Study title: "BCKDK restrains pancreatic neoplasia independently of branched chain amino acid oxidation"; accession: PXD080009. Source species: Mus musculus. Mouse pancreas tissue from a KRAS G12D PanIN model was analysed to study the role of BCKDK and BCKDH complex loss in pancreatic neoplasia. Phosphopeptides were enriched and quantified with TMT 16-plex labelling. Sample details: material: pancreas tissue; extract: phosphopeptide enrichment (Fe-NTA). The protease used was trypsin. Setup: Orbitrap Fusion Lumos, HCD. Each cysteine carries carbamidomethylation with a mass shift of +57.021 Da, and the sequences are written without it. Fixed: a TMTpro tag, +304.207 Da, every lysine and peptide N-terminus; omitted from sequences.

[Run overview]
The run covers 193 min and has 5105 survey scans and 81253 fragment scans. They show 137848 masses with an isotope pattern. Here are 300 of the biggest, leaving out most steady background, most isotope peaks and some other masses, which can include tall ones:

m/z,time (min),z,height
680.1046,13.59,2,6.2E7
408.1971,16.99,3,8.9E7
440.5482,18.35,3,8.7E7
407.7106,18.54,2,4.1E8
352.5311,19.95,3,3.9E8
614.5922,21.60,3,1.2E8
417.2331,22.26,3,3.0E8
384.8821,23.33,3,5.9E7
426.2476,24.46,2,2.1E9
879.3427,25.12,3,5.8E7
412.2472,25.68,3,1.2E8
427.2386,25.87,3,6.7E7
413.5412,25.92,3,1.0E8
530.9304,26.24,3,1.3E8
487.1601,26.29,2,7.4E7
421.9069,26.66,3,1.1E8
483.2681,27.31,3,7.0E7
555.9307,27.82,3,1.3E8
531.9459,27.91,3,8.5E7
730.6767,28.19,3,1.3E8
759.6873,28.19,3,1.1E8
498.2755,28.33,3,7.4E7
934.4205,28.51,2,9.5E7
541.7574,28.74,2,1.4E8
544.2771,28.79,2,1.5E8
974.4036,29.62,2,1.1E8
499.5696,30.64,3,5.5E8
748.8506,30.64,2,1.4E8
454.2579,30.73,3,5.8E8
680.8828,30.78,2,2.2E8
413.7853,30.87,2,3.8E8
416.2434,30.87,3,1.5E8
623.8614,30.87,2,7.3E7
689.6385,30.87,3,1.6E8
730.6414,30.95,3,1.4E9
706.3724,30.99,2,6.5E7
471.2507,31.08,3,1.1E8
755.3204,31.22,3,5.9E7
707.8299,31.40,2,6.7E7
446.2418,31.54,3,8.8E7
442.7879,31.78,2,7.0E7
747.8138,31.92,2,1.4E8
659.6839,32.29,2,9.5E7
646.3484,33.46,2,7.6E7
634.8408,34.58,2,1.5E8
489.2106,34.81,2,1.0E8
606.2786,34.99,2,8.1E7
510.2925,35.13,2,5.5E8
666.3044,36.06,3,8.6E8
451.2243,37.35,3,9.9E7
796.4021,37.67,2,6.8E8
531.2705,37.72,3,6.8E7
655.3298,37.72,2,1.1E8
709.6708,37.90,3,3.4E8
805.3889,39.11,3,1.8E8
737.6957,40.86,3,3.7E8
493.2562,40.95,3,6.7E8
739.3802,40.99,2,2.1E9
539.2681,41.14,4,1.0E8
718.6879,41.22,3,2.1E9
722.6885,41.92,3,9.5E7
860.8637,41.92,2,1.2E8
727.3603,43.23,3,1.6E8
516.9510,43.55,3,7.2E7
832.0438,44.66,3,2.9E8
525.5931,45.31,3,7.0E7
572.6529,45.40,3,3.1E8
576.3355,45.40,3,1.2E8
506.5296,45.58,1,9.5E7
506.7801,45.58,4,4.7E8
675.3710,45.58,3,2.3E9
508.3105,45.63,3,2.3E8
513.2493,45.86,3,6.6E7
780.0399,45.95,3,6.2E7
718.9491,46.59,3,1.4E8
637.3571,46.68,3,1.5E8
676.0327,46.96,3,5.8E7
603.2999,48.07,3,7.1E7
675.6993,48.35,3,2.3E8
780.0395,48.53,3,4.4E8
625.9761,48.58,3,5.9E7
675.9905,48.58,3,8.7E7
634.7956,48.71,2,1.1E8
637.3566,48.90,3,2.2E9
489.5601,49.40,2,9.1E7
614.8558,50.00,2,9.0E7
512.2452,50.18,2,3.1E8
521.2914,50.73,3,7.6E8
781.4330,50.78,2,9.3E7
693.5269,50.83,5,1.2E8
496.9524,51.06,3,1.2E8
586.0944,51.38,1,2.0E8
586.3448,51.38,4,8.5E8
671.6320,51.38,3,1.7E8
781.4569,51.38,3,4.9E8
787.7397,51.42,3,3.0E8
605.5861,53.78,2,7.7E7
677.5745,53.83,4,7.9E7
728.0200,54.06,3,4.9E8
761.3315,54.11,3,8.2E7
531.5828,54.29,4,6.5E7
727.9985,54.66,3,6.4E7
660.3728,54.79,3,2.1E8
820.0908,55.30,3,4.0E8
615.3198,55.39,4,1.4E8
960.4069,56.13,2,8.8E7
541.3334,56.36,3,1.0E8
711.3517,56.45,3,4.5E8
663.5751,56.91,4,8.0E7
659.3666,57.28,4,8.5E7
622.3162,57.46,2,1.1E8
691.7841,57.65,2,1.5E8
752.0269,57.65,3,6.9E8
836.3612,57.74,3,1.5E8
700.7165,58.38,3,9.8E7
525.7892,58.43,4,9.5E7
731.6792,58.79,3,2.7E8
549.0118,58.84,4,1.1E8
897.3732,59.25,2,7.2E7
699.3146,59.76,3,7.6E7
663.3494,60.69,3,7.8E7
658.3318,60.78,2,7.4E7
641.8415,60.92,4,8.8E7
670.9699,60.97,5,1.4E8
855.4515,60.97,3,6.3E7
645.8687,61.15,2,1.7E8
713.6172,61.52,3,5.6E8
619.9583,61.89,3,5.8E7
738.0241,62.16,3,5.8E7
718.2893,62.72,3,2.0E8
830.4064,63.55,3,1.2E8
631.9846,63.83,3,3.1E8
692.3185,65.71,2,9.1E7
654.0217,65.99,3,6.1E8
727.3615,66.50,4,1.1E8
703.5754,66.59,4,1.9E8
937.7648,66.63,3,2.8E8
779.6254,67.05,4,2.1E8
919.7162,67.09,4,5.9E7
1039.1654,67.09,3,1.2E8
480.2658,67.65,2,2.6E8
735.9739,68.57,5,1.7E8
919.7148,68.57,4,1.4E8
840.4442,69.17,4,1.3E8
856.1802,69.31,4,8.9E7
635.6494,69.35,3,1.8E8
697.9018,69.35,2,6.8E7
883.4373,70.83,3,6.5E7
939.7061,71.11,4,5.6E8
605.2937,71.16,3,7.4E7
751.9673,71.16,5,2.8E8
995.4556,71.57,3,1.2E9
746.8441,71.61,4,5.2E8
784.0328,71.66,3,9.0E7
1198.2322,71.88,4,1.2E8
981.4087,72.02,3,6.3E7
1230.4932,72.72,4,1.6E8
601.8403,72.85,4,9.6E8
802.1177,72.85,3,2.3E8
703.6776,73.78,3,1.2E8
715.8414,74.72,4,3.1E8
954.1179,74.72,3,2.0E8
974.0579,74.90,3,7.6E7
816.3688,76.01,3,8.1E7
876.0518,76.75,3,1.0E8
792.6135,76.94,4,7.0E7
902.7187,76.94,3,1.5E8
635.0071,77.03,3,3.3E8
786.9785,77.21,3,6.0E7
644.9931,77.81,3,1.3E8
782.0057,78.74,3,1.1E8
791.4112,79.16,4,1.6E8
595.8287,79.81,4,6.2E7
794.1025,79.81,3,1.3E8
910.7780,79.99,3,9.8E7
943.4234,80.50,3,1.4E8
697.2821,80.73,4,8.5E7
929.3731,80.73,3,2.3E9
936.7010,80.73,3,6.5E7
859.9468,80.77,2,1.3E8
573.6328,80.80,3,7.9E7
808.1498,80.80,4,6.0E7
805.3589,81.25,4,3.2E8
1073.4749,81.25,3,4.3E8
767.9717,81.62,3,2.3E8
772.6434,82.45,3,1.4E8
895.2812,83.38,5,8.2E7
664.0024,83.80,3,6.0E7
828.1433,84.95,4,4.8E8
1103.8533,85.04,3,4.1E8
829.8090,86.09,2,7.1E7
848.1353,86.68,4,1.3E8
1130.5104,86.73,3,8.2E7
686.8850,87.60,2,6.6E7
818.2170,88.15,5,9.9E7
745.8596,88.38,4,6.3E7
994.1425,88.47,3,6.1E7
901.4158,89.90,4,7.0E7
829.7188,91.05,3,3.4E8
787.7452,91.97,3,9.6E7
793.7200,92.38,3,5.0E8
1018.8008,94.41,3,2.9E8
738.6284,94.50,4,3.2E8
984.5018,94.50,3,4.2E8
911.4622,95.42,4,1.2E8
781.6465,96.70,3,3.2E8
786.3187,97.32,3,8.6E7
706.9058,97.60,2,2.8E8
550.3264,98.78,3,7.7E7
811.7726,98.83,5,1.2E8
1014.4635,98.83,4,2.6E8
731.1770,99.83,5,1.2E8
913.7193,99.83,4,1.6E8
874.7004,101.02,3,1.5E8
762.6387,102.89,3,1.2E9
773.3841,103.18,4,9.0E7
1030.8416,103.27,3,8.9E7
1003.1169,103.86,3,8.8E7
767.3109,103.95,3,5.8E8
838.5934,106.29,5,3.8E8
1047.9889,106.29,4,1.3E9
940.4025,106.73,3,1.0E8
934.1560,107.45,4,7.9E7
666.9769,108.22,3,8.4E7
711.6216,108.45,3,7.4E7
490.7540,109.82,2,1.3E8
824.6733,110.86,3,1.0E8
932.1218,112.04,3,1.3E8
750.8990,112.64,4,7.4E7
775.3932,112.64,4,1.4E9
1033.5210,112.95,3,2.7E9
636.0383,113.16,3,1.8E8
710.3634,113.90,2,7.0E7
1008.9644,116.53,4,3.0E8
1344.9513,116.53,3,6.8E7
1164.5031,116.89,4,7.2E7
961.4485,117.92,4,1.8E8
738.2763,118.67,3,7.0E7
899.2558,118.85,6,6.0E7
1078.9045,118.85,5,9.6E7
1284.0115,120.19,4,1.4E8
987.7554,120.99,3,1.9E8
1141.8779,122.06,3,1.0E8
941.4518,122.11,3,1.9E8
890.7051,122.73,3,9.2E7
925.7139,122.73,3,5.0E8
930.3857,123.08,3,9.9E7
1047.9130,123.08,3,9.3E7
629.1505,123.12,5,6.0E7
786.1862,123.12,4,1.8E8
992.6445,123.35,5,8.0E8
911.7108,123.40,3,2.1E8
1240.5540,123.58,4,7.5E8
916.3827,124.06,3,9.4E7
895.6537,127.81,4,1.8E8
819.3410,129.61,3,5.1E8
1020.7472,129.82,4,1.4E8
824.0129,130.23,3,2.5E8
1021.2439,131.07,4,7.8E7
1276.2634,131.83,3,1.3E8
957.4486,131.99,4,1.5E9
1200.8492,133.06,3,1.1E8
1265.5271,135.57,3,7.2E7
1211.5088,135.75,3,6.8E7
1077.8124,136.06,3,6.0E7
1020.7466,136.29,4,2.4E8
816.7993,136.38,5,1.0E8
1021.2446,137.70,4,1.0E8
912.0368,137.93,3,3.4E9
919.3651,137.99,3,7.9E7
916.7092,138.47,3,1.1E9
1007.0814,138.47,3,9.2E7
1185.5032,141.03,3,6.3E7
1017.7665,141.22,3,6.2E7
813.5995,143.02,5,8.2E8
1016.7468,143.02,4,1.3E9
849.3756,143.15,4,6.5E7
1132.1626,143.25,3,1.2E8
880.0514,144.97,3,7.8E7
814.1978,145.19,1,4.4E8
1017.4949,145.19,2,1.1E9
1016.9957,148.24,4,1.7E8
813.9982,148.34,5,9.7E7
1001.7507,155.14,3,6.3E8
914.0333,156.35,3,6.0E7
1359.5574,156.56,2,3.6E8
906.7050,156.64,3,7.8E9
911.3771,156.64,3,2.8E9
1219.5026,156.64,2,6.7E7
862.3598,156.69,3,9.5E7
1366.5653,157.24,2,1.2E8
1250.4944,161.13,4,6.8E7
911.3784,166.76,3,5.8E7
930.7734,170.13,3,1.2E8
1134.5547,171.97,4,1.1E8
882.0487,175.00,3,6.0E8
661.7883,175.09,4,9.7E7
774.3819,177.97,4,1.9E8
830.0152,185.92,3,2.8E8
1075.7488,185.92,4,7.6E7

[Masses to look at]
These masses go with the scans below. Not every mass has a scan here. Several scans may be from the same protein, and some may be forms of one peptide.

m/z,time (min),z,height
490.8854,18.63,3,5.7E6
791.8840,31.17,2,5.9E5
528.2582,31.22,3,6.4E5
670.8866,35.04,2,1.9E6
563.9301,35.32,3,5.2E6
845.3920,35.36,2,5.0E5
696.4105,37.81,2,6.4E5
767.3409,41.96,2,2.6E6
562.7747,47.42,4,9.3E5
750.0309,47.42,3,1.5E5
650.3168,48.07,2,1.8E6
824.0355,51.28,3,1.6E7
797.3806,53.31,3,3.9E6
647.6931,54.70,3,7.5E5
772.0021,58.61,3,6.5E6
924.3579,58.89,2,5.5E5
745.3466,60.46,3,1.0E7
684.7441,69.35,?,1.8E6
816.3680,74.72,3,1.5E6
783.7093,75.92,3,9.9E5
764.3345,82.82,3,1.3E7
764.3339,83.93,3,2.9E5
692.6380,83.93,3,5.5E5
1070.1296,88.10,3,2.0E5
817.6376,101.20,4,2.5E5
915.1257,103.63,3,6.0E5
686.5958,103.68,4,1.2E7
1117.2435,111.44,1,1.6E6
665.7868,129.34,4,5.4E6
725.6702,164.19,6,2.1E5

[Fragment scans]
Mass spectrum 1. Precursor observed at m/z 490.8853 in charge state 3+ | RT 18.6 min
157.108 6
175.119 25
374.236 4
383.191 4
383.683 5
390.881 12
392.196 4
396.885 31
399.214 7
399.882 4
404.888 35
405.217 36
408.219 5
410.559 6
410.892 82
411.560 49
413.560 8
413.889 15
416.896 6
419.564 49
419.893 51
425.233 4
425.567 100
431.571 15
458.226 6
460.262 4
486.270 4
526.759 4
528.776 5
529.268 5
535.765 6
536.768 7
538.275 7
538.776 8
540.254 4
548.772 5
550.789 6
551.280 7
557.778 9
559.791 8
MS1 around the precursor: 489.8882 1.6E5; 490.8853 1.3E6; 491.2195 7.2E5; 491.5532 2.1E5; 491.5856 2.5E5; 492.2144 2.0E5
Fragment matches: y1 = 175.119, y3 = 460.262, y1-H2O = 157.108, precursor-H3PO4^3 = 458.226
Call: S[+79.9663]TS[+79.9663]RDRER
How sure: 50%
Other candidates: S[+79.9663]T[+79.9663]SRDRER - 30%; ST[+79.9663]S[+79.9663]RDRER - 10%
Source protein: U4/U6.U5 small nuclear ribonucleoprotein 27 kDa protein (Snrnp27, Q8K194)

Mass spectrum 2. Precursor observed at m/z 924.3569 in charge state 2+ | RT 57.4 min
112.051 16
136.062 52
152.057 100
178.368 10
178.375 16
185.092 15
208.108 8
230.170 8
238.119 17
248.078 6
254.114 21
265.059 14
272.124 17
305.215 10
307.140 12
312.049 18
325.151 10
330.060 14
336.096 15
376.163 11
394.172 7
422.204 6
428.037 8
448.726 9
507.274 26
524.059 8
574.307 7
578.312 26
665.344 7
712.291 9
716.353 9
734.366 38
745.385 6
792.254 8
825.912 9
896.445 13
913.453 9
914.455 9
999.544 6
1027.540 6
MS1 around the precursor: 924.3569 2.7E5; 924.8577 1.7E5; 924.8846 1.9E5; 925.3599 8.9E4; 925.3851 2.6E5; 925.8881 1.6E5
Fragment matches: b2 = 507.274, b3 = 578.312, b4 = 665.344, y2-H3PO4 = 185.092, y2-H2O = 265.059, y3-H3PO4 = 272.124, b5-H3PO4 = 734.366, internal-S[+79.9663]PA = 336.096, tag ion = 305.215
Call: SDASS[+79.9663]PTIS[+79.9663]PASS[+79.9663]P
How sure: 75%
Other candidates: SDASS[+79.9663]PT[+79.9663]ISPASS[+79.9663]P - 5%
Source protein: Krueppel-like factor 13 (Klf13, Q9JJZ6), if the peptide is right

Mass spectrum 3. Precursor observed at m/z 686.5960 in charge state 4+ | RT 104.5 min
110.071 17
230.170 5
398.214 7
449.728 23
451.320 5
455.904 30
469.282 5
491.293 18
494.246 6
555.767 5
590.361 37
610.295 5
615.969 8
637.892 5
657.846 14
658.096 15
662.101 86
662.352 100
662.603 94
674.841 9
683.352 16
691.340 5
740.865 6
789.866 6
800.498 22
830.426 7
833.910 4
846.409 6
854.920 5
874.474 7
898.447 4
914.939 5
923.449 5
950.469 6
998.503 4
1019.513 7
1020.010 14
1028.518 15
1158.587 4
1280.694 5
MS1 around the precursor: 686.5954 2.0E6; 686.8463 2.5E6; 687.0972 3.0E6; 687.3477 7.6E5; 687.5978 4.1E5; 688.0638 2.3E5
Fragment matches: b1 = 491.293, b2 = 590.361, b4 = 800.498, b5^2 = 469.282, b8 = 1280.694, b12^2 = 874.474, y4-H2O = 398.214, y6-H2O = 683.352, y8-H3PO4 = 898.447, y8-H3PO4^2 = 449.728, y10-H3PO4^2 = 555.767, y13-H3PO4^2 = 740.865, y15-H3PO4^2 = 854.920, y16-H3PO4^2 = 923.449, y18-H3PO4^2 = 1028.518, precursor-H3PO4^4 = 662.101, internal-PLHLDD = 691.340, Imm-H = 110.071, precursor-H3PO4^4 isotope = 662.352, precursor-H3PO4^4 2nd isotope = 662.603
Call: WVPLHLDDVRPDS[+79.9663]QERPGSR
How sure: 70%
Other candidates: WVPLHLDDVRPDSQERPGS[+79.9663]R - 20%
Source protein: La ribonucleoprotein 1B (Larp1b, F6U5V1)

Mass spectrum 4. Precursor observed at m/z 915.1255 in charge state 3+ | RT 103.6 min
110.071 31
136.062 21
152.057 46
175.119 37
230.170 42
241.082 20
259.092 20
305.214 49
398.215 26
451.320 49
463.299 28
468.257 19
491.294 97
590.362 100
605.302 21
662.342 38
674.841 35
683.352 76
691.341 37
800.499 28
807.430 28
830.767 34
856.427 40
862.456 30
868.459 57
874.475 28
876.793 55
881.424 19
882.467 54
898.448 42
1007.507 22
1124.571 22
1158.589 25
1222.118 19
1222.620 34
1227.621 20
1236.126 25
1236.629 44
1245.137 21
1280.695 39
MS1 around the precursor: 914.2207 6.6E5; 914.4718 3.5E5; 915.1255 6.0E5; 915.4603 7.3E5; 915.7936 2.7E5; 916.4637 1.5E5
Fragment matches: y1 = 175.119, b1 = 491.294, b2 = 590.362, b4 = 800.499, b8 = 1280.695, b12^2 = 874.475, y4-H3PO4 = 398.215, y6-H3PO4 = 683.352, y8-H3PO4 = 898.448, a1 = 463.299, precursor-H3PO4^3 = 882.467, internal-DVRP = 468.257, internal-PLHLDD = 691.341, Imm-H = 110.071, tag ion = 305.214
Call: WVPLHLDDVRPDSQERPGS[+79.9663]R
How sure: 50%
Other candidates: WVPLHLDDVRPDS[+79.9663]QERPGSR - 35%
Source protein: La ribonucleoprotein 1B (Larp1b, F6U5V1)

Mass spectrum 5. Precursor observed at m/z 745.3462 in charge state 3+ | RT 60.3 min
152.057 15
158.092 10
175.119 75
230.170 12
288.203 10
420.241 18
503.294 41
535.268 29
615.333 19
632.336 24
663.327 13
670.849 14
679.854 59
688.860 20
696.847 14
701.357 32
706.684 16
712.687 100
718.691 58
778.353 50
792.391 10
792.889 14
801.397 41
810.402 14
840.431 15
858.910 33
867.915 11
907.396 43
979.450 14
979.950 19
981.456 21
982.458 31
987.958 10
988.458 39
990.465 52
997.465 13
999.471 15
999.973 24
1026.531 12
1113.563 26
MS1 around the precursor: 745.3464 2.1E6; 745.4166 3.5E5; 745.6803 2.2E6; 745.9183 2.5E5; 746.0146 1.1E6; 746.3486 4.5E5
Fragment matches: y1 = 175.119, y2 = 288.203, y5 = 503.294, y6 = 632.336, b1 = 420.241, b2 = 535.268, b3 = 663.327, b4 = 778.353, b5 = 907.396, y1-NH3 = 158.092, y7-H3PO4 = 701.357, y12-H3PO4^2 = 615.333, y13-H3PO4^2 = 679.854, y15-H3PO4^2 = 801.397, y16-H3PO4^2 = 858.910, b6-H2O = 988.458, precursor-H3PO4^3 = 712.687
Call: DDQDEVSSVRS[+79.9663]EGGTIR
How sure: 85%
Other candidates: DDQDEVS[+79.9663]SVRSEGGTIR - 5%; DDQDEVSS[+79.9663]VRSEGGTIR - 5%
Source protein: La ribonucleoprotein 1B (Larp1b, F6U5V1)

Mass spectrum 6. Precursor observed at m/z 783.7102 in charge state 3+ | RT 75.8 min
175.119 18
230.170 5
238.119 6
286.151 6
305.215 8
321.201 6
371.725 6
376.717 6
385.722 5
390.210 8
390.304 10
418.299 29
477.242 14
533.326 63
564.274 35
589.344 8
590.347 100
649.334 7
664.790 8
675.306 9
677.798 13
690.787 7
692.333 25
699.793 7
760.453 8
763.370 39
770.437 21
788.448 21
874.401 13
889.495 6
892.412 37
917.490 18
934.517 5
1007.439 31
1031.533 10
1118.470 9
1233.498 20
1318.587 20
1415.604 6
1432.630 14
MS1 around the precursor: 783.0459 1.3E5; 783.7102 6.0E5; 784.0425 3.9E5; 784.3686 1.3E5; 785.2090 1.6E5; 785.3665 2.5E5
Fragment matches: none made
Call: unknown

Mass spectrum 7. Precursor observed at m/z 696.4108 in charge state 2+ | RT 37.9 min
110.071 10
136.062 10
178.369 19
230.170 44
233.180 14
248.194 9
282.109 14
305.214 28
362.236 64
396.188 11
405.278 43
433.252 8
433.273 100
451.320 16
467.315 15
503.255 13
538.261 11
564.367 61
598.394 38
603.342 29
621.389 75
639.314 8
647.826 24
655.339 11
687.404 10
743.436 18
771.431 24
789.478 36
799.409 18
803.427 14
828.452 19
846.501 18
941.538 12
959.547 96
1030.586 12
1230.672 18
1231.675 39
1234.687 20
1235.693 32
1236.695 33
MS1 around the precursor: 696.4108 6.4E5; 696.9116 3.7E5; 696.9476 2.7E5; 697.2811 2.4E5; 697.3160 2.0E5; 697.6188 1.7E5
Fragment matches: y1 = 451.320, y2 = 564.367, y3 = 621.389, y5 = 789.478, y6 = 846.501, y7 = 959.547, y8 = 1030.586, b1 = 362.236, b2 = 433.273, b4 = 603.342, b6 = 771.431, b7 = 828.452, a2 = 405.278, a6 = 743.436, precursor-H2O^2 = 687.404, internal-P[+15.9949]GPAG = 396.188, tag ion = 305.214
Call: GAP[+15.9949]GPAGP[+15.9949]K
How sure: 90%
Source protein: Collagen alpha-1(I) chain (Col1a1, P11087)

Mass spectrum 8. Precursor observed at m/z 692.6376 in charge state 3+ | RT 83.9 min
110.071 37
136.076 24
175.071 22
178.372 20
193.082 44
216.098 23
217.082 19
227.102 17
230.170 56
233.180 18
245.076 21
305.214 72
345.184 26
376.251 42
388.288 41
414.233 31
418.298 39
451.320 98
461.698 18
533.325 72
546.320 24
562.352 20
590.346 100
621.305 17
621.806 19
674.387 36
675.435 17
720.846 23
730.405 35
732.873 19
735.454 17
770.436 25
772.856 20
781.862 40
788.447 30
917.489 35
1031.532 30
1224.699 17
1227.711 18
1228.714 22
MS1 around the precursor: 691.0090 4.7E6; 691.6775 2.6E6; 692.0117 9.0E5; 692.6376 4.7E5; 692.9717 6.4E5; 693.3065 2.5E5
Fragment matches: y2 = 193.082, b1 = 418.298, b2 = 533.325, b3 = 590.346, b5 = 788.447, b6 = 917.489, b7 = 1031.532, y2-H2O = 175.071, b5-H2O = 770.436, a3 = 562.352, tag ion = 305.214
Call: LDGPTENIS[+79.9663]EDEAQSS
How sure: 85%
Source protein: La ribonucleoprotein 1B (Larp1b, F6U5V1)

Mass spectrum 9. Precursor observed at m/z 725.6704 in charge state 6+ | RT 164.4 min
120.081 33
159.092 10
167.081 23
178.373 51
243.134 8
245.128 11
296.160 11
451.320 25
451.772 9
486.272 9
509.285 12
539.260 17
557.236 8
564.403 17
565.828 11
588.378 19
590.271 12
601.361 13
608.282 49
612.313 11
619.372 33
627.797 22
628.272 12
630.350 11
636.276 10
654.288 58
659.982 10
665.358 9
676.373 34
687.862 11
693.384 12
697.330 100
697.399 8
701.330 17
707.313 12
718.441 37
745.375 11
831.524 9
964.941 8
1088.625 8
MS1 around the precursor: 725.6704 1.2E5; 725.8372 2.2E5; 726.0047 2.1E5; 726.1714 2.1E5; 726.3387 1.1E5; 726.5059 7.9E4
Fragment matches: y1 = 451.320, y2 = 588.378, y5^2 = 451.772, y6^2 = 509.285, y7^2 = 565.828, y8^2 = 630.350, y9^2 = 687.862, y10^2 = 745.375, b4 = 619.372, b5 = 718.441, b6 = 831.524, b8 = 1088.625, b4-H2O = 601.361, internal-QIPF = 486.272, Imm-F = 120.081
Call: LGGSVLEQIPFLQNCEDEDS[+79.9663]DEDDELDSVQHK
How sure: 90%
Source protein: Striatin-4 (Strn4, P58404)

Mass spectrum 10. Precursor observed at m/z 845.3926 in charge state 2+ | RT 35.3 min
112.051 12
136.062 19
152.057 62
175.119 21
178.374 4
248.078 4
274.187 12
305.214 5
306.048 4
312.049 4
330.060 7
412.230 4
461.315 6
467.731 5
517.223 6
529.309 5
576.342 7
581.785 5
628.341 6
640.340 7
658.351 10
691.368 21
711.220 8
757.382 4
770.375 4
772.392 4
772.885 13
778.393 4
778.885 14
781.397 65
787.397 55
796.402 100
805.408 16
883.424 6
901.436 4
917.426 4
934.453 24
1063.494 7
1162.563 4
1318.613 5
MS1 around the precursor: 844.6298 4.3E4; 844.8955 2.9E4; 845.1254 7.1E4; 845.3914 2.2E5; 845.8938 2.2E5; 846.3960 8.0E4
Fragment matches: y1 = 175.119, y2 = 274.187, b1 = 461.315, b2 = 576.342, b3 = 691.368, b5 = 934.453, b5^2 = 467.731, b6 = 1063.494, b7 = 1162.563, b7^2 = 581.785, y5-H3PO4 = 529.309, y6-H3PO4 = 658.351, y8-H3PO4 = 901.436, b5-NH3 = 917.426, b9-H3PO4 = 1318.613, precursor-H3PO4^2 = 796.402, tag ion = 305.214
Call: RDDQDEVSS[+79.9663]VR
How sure: 85%
Other candidates: RDDQDEVS[+79.9663]SVR - 10%
Source protein: La ribonucleoprotein 1B (Larp1b, F6U5V1)

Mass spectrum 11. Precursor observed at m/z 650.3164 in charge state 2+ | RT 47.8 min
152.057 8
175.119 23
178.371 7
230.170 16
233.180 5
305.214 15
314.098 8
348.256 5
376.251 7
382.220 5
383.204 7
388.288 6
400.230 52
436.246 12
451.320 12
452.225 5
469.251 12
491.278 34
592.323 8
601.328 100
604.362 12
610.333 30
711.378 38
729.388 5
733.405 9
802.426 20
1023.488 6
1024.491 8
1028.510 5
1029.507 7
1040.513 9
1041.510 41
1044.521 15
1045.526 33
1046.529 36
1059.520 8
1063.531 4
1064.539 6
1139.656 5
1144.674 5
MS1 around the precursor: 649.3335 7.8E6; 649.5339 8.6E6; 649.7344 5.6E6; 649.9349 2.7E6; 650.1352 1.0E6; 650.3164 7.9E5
Fragment matches: y1 = 175.119, y3 = 400.230, b1 = 376.251, b2 = 491.278, b3 = 604.362, b4 = 733.405, y3-H2O = 382.220, y3-NH3 = 383.204, y4-H3PO4 = 469.251, y6-H3PO4 = 711.378, b5-H3PO4 = 802.426, a1 = 348.256, precursor-H3PO4^2 = 601.328, tag ion = 305.214
Call: ADLES[+79.9663]PQR
How sure: 99%
Source protein: Krueppel-like factor 13 (Klf13, Q9JJZ6)

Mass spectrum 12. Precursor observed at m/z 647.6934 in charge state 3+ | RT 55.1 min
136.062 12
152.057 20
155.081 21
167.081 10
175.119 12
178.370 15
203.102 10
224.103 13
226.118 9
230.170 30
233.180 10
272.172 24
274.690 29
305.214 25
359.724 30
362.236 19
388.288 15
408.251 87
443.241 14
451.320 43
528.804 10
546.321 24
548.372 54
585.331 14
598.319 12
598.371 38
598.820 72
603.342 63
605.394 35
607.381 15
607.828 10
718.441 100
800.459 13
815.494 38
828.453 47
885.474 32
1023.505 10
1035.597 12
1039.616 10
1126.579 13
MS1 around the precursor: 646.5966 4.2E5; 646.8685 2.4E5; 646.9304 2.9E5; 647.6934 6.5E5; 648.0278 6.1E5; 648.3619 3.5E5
Fragment matches: y1 = 451.320, y2 = 548.372, y2^2 = 274.690, y3 = 605.394, y4 = 718.441, y4^2 = 359.724, y5 = 815.494, y5^2 = 408.251, y8^2 = 528.804, b1 = 362.236, b3 = 546.321, b4 = 603.342, b6 = 828.453, b7 = 885.474, b10 = 1126.579, b4-H2O = 585.331, a6 = 800.459, internal-GP = 155.081, internal-PQ = 226.118, tag ion = 305.214
Call: GPSGPQGPSGPP[+15.9949]GPK
How sure: 90%
Source protein: Collagen alpha-1(I) chain (Col1a1, P11087)

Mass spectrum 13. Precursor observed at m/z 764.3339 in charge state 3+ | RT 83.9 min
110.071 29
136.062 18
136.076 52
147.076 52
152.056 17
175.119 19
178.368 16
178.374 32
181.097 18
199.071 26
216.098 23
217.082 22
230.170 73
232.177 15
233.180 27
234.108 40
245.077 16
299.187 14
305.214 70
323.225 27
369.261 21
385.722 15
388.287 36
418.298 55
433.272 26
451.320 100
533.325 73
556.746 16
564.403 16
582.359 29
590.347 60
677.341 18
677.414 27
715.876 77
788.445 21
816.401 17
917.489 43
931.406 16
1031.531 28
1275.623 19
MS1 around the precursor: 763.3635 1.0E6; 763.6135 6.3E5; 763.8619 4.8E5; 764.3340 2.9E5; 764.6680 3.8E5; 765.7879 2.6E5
Against scan 8, this peptide measures about 215.09 Da heavier. Shared peaks include scan 8's b1, b2, b3, b5, b6 and b7.
Fragment matches: y1 = 147.076, y2 = 234.108, b1 = 418.298, b2 = 533.325, b3 = 590.347, b5 = 788.445, b6 = 917.489, b7 = 1031.531, y2-H2O = 216.098, y2-NH3 = 217.082, tag ion = 305.214
Call: LDGPTENIS[+79.9663]EDEAQSSSQ
How sure: 55%
Other candidates: LDGPTENISEDEAQS[+79.9663]SSQ - 25%; LDGPTENISEDEAQSS[+79.9663]SQ - 5%
Source protein: La ribonucleoprotein 1B (Larp1b, F6U5V1)

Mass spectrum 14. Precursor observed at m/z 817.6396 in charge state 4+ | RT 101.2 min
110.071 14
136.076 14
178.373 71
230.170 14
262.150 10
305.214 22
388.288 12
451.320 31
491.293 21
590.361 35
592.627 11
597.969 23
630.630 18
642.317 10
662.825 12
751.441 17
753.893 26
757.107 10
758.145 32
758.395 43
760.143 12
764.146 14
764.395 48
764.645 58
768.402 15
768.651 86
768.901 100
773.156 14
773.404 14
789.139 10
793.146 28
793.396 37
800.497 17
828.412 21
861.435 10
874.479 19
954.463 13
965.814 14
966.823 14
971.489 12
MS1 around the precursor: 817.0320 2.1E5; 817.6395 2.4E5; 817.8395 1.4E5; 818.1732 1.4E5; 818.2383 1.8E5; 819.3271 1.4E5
Fragment matches: y2 = 262.150, b1 = 491.293, b2 = 590.361, b4 = 800.497, b12^2 = 874.479, precursor-H3PO4^4 = 793.146, Imm-H = 110.071, tag ion = 305.214, precursor-H3PO4^4 isotope = 793.396
Call: WVPLHLDDVRPDS[+79.9663]QERPGSRNS[+79.9663]SR
How sure: 20%
Other candidates: WVPLHLDDVRPDSQERPGS[+79.9663]RNS[+79.9663]SR - 20%; WVPLHLDDVRPDS[+79.9663]QERPGS[+79.9663]RNSSR - 10%
Source protein: La ribonucleoprotein 1B (Larp1b, F6U5V1), if the peptide is right

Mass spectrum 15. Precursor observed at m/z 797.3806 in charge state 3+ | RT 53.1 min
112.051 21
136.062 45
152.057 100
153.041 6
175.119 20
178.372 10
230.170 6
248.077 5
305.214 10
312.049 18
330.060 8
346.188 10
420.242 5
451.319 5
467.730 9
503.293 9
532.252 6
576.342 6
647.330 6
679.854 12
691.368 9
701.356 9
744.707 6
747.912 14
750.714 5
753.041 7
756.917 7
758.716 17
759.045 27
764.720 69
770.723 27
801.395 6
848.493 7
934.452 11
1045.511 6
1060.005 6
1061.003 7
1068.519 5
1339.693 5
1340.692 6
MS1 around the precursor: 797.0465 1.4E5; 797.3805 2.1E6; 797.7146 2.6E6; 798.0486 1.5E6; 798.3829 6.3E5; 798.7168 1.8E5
Against scan 5, the neutral mass is about 156.10 Da heavier. Recurring here: that scan's y1 and y5. Shifted by that mass: that scan's b1 to 576.342 (b2 here), b2 to 691.368 (b3 here), b4 to 934.452 (b5 here).
Fragment matches: y1 = 175.119, y5 = 503.293, b2 = 576.342, b3 = 691.368, b3^2 = 346.188, b5 = 934.452, b5^2 = 467.730, b6^2 = 532.252, y7-H3PO4 = 701.356, y13-H3PO4^2 = 679.854, y15-H3PO4^2 = 801.395, precursor-H3PO4^3 = 764.720, tag ion = 305.214
Call: RDDQDEVSSVRS[+79.9663]EGGTIR
How sure: 55%
Other candidates: RDDQDEVSS[+79.9663]VRSEGGTIR - 20%; RDDQDEVS[+79.9663]SVRSEGGTIR - 15%
Source protein: La ribonucleoprotein 1B (Larp1b, F6U5V1)

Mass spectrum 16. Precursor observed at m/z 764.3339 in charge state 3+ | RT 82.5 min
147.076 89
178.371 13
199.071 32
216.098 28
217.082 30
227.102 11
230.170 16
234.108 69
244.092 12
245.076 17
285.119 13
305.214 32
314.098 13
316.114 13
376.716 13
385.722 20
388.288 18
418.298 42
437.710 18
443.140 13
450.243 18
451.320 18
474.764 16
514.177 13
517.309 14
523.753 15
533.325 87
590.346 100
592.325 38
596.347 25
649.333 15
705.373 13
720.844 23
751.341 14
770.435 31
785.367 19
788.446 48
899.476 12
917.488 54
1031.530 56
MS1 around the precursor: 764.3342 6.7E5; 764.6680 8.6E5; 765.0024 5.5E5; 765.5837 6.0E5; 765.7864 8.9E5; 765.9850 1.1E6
Compared with scan 8, this peptide measures about 215.09 Da heavier. Shared peaks include scan 8's b1, b2, b3, b5, b6 and b7.
Fragment matches: y1 = 147.076, y2 = 234.108, b1 = 418.298, b2 = 533.325, b3 = 590.346, b5 = 788.446, b6 = 917.488, b7 = 1031.530, y2-H2O = 216.098, y2-NH3 = 217.082, b5-H2O = 770.435, b6-H2O = 899.476, internal-EN = 244.092, internal-ED = 245.076, internal-DEA = 316.114, tag ion = 305.214
Call: LDGPTENIS[+79.9663]EDEAQSSSQ
How sure: 60%
Other candidates: LDGPTENISEDEAQS[+79.9663]SSQ - 25%; LDGPTENISEDEAQSS[+79.9663]SQ - 5%
Source protein: La ribonucleoprotein 1B (Larp1b, F6U5V1)

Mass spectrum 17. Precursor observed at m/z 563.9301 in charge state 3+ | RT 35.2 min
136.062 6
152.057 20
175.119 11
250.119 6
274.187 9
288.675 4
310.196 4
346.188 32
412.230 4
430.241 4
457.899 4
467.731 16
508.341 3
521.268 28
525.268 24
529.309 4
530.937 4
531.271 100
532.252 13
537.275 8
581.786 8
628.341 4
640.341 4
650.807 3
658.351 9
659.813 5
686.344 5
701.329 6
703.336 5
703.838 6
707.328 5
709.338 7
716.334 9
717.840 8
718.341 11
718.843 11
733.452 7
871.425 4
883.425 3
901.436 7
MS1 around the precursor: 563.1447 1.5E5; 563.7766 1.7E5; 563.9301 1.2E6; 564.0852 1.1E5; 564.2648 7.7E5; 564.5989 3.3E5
The same neutral mass as scan 10, at another charge and at about the same time. Recurring here: scan 10's b5^2, b7^2, y1 and y2.
Fragment matches: y1 = 175.119, y2 = 274.187, b2^2 = 288.675, b3^2 = 346.188, b5^2 = 467.731, b6^2 = 532.252, b7^2 = 581.786, y4-H3PO4 = 430.241, y5-H3PO4 = 529.309, y6-H3PO4 = 658.351, y8-H3PO4 = 901.436, b9-H3PO4^2 = 659.813, precursor-H3PO4^3 = 531.271
Call: RDDQDEVSS[+79.9663]VR
How sure: 80%
Other candidates: RDDQDEVS[+79.9663]SVR - 20%
Source protein: La ribonucleoprotein 1B (Larp1b, F6U5V1)

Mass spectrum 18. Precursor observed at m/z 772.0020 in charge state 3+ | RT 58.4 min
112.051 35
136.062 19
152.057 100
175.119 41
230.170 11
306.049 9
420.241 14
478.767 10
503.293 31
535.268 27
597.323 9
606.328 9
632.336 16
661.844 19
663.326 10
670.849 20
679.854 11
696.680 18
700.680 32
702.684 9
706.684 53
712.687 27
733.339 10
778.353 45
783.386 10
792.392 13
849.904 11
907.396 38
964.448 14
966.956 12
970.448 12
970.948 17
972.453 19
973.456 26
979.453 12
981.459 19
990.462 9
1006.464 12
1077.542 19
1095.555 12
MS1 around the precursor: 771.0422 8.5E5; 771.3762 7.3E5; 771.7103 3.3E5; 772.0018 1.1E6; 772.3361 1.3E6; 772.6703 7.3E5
Relative to scan 5, this peptide measures about 79.97 Da heavier. Shared peaks include scan 5's b1, b2, b3, b4, b5, y1, y5 and y6.
Fragment matches: y1 = 175.119, y5 = 503.293, y6 = 632.336, b1 = 420.241, b2 = 535.268, b3 = 663.326, b4 = 778.353, b5 = 907.396, b6 = 1006.464, y9-H3PO4^2 = 478.767
Call: DDQDEVSS[+79.9663]VRS[+79.9663]EGGTIR
How sure: 60%
Other candidates: DDQDEVS[+79.9663]SVRS[+79.9663]EGGTIR - 35%
Source protein: La ribonucleoprotein 1B (Larp1b, F6U5V1)

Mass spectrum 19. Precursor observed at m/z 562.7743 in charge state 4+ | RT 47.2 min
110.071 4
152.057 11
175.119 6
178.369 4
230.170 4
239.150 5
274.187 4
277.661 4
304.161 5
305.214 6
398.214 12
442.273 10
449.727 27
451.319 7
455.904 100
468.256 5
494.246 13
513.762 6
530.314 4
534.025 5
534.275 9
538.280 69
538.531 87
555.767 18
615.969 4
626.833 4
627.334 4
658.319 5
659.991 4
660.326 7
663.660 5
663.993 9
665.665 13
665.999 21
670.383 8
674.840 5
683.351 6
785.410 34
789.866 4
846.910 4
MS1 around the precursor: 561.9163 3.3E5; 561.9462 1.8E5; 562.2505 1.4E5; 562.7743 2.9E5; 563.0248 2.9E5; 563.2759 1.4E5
Fragment matches: y1 = 175.119, b1 = 442.273, b3 = 670.383, b4 = 785.410, b8^2 = 626.833, y4-H3PO4 = 398.214, y5-H3PO4^2 = 277.661, y6-H3PO4 = 683.351, y8-H3PO4^2 = 449.727, y10-H3PO4^2 = 555.767, precursor-H3PO4^4 = 538.280, internal-DVRP = 468.256, Imm-H = 110.071, tag ion = 305.214, precursor-H3PO4^4 isotope = 538.531, b8^2 isotope = 627.334
Call: HLDDVRPDSQERPGS[+79.9663]R
How sure: 90%
Other candidates: HLDDVRPDS[+79.9663]QERPGSR - 10%
Source protein: La ribonucleoprotein 1B (Larp1b, F6U5V1)

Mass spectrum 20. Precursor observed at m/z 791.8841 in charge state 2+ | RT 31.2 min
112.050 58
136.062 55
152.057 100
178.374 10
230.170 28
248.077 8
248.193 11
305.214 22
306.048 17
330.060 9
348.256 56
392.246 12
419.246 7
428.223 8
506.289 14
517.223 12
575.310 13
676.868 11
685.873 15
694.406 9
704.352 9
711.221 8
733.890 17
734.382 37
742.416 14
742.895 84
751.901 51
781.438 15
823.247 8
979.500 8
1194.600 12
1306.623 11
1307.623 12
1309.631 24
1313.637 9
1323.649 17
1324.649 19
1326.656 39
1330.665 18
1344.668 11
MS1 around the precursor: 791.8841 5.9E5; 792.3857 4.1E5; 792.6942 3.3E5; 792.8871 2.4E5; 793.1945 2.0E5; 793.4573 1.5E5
Fragment matches: y3 = 694.406, y4 = 781.438, b1 = 392.246, b2 = 506.289, y6-H3PO4 = 979.500, b3-H3PO4 = 575.310, b4-H3PO4 = 704.352, b7-H3PO4^2 = 676.868, precursor-H3PO4^2 = 742.895, tag ion = 305.214
Call: SNS[+79.9663]ESKEN
How sure: 95%
Source protein: La ribonucleoprotein 1B (Larp1b, F6U5V1)

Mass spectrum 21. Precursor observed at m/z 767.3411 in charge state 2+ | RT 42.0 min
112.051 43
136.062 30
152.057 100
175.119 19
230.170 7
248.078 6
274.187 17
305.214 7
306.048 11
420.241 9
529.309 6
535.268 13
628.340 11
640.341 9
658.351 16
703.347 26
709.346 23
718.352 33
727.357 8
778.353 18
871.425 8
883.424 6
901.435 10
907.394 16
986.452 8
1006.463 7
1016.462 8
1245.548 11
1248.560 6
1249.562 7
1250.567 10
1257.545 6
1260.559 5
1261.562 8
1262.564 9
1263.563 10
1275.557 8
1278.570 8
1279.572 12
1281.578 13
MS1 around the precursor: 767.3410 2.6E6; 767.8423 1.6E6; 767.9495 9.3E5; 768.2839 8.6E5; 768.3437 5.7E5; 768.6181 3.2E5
Compared with scan 10, the neutral mass is about 156.10 Da lighter. Recurring here: scan 10's y1 and y2. Moved by the same mass: that scan's b2 to 420.241 (b1 here), b3 to 535.268 (b2 here), b5 to 778.353 (b4 here), b6 to 907.394 (b5 here), b7 to 1006.463 (b6 here).
Fragment matches: y1 = 175.119, y2 = 274.187, b1 = 420.241, b2 = 535.268, b4 = 778.353, b5 = 907.394, b6 = 1006.463, y5-H3PO4 = 529.309, y6-H3PO4 = 658.351, y8-H3PO4 = 901.435, y9-H3PO4 = 1016.462, precursor-H3PO4^2 = 718.352, tag ion = 305.214
Call: DDQDEVSS[+79.9663]VR
How sure: 75%
Other candidates: DDQDEVS[+79.9663]SVR - 20%
Source protein: La ribonucleoprotein 1B (Larp1b, F6U5V1)

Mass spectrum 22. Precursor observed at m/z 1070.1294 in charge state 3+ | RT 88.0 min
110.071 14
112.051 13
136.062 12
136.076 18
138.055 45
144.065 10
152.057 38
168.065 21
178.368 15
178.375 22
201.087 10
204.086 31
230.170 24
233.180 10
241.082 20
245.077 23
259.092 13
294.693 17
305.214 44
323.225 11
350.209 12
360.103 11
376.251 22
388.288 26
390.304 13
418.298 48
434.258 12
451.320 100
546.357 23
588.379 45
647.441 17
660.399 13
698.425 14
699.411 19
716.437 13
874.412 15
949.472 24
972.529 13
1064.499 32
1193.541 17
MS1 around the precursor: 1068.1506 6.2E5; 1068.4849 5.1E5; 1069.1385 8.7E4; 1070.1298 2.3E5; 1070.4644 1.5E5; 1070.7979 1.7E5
Fragment matches: y1 = 451.320, y2 = 588.379, y2^2 = 294.693, y3 = 716.437, b1 = 418.298, b2 = 546.357, b3 = 660.399, b5 = 949.472, b6 = 1064.499, b7 = 1193.541, y3-H2O = 698.425, y3-NH3 = 699.411, y3-NH3^2 = 350.209, a1 = 390.304, internal-ED = 245.077, internal-DED = 360.103, Imm-H = 110.071, tag ion = 305.214
Call: LQNCEDEDS[+79.9663]DEDDELDSVQHK
How sure: 55%
Other candidates: LQNCEDEDSDEDDELDS[+79.9663]VQHK - 35%
Source protein: Striatin-4 (Strn4, P58404)

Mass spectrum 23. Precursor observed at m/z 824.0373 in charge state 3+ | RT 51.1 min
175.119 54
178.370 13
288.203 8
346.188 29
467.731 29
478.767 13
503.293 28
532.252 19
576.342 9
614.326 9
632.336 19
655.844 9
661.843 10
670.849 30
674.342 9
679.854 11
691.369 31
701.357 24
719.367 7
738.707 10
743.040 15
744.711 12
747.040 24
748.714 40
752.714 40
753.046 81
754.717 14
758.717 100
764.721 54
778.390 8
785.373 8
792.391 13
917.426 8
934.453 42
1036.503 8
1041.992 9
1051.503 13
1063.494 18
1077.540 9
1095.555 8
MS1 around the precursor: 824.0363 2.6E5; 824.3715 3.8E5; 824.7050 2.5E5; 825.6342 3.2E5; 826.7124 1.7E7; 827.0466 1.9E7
Fragment matches: y1 = 175.119, y2 = 288.203, y5 = 503.293, y6 = 632.336, b2 = 576.342, b3 = 691.369, b3^2 = 346.188, b5 = 934.453, b5^2 = 467.731, b6 = 1063.494, b6^2 = 532.252, y6-H2O = 614.326, y7-H3PO4 = 701.357, y9-H3PO4^2 = 478.767, b3-NH3 = 674.342, b5-NH3 = 917.426
Call: RDDQDEVSS[+79.9663]VRS[+79.9663]EGGTIR
How sure: 50%
Other candidates: RDDQDEVS[+79.9663]SVRS[+79.9663]EGGTIR - 30%; RDDQDEVS[+79.9663]S[+79.9663]VRSEGGTIR - 20%
Source protein: La ribonucleoprotein 1B (Larp1b, F6U5V1)

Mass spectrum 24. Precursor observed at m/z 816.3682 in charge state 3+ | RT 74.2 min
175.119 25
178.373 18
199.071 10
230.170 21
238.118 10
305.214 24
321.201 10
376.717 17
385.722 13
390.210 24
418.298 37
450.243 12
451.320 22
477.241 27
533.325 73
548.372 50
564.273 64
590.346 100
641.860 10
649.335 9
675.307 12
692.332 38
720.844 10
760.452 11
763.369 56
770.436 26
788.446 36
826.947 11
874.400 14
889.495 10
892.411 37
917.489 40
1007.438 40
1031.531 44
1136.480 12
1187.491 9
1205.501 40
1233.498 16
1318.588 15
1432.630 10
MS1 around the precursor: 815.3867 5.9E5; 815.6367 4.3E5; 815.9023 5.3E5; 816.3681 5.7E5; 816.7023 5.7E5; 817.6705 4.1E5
Against scan 8, the neutral mass is about 371.19 Da heavier. Recurring here: scan 8's b1, b2, b3, b5, b6 and b7. Moved by the same mass: that scan's y2 to 564.273 (y5 here).
Fragment matches: y1 = 175.119, y3 = 390.210, y4 = 477.241, y5 = 564.273, y6 = 692.332, y7 = 763.369, y8 = 892.411, y9 = 1007.438, y10 = 1136.480, b1 = 418.298, b2 = 533.325, b3 = 590.346, b5 = 788.446, b6 = 917.489, b7 = 1031.531, y6-NH3 = 675.307, y8-H2O = 874.400, y11-H3PO4 = 1205.501, y12-H3PO4 = 1318.588, y13-H3PO4 = 1432.630, b5-H2O = 770.436, a5 = 760.452, a6 = 889.495, tag ion = 305.214
Call: LDGPTENIS[+79.9663]EDEAQSSSQR
How sure: 99%
Source protein: La ribonucleoprotein 1B (Larp1b, F6U5V1)

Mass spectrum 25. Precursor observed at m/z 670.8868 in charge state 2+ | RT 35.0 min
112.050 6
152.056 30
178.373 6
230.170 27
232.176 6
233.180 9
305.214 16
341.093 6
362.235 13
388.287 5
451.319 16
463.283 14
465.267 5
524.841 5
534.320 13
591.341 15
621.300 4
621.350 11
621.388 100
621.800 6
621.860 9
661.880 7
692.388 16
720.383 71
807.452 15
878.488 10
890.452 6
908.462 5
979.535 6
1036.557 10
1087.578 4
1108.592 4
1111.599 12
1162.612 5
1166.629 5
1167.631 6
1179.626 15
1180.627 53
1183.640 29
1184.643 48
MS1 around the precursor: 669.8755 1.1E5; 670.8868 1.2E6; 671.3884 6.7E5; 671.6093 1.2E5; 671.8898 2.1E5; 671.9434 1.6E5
Fragment matches: y1 = 451.319, y3 = 621.388, y5 = 807.452, y6 = 878.488, y7 = 979.535, b1 = 362.235, b2 = 463.283, b3 = 534.320, b4 = 591.341, b5 = 720.383, b7 = 890.452, a5 = 692.388, precursor-H2O^2 = 661.880, tag ion = 305.214
Call: GTAGEP[+15.9949]GK
How sure: 75%
Source protein: Collagen alpha-1(I) chain (Col1a1, P11087), if the peptide is right

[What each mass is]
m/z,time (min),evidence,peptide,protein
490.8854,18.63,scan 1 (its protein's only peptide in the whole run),S[+79.9663]TS[+79.9663]RDRER (site uncertain),Snrnp27 (rests on one peptide)
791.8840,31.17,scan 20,SNS[+79.9663]ESKEN,Larp1b
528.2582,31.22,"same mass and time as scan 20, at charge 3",SNS[+79.9663]ESKEN,Larp1b
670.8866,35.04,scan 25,GTAGEP[+15.9949]GK (uncertain),"Col1a1, if the peptide is right"
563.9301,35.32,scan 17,RDDQDEVSS[+79.9663]VR (site uncertain),Larp1b
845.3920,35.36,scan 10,RDDQDEVSS[+79.9663]VR (site uncertain),Larp1b
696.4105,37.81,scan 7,GAP[+15.9949]GPAGP[+15.9949]K,Col1a1
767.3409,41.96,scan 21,DDQDEVSS[+79.9663]VR (site uncertain),Larp1b
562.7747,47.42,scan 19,HLDDVRPDSQERPGS[+79.9663]R (site uncertain),Larp1b
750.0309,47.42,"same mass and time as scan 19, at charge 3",HLDDVRPDSQERPGS[+79.9663]R (site uncertain),Larp1b
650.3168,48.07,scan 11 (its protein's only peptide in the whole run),ADLES[+79.9663]PQR,Klf13 (rests on one peptide)
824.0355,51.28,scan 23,RDDQDEVSS[+79.9663]VRS[+79.9663]EGGTIR (site uncertain),Larp1b
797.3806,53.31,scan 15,RDDQDEVSSVRS[+79.9663]EGGTIR (site uncertain),Larp1b
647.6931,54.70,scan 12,GPSGPQGPSGPP[+15.9949]GPK,Col1a1
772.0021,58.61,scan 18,DDQDEVSS[+79.9663]VRS[+79.9663]EGGTIR (site uncertain),Larp1b
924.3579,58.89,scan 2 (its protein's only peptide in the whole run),SDASS[+79.9663]PTIS[+79.9663]PASS[+79.9663]P (uncertain),"Klf13, if the peptide is right (rests on one peptide)"
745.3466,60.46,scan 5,DDQDEVSSVRS[+79.9663]EGGTIR (site uncertain),Larp1b
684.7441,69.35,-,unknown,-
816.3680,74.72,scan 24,LDGPTENIS[+79.9663]EDEAQSSSQR,Larp1b
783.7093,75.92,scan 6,unknown,-
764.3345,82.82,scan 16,LDGPTENIS[+79.9663]EDEAQSSSQ (site uncertain),Larp1b
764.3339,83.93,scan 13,LDGPTENIS[+79.9663]EDEAQSSSQ (site uncertain),Larp1b
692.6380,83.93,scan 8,LDGPTENIS[+79.9663]EDEAQSS,Larp1b
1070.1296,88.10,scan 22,LQNCEDEDS[+79.9663]DEDDELDSVQHK (site uncertain),Strn4
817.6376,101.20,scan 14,WVPLHLDDVRPDS[+79.9663]QERPGSRNS[+79.9663]SR (only a guess),"Larp1b, if the peptide is right"
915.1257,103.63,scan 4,WVPLHLDDVRPDSQERPGS[+79.9663]R (site uncertain),Larp1b
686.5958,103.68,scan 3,WVPLHLDDVRPDS[+79.9663]QERPGSR (site uncertain),Larp1b
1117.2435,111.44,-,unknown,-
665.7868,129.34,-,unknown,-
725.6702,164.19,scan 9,LGGSVLEQIPFLQNCEDEDS[+79.9663]DEDDELDSVQHK,Strn4

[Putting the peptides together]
- Scans 3, 4, 5, 8, 10, 13, 15, 16, 17, 18, 19, 20, 21, 23 and 24: 10 peptides of La ribonucleoprotein 1B (Larp1b, F6U5V1). These scans cover residues 246-253, 258-276, 284-303 and 334-351 of its 541 residues. Scan 14 may belong here too.
- Scans 7 and 12: 2 peptides of Collagen alpha-1(I) chain (Col1a1, P11087). These scans cover residues 405-419 and 501-509 of its 1453 residues. Scan 25 may belong here too.
- Scans 9 and 22: 2 peptides of Striatin-4 (Strn4, P58404). These scans cover residues 257-288 of its 760 residues.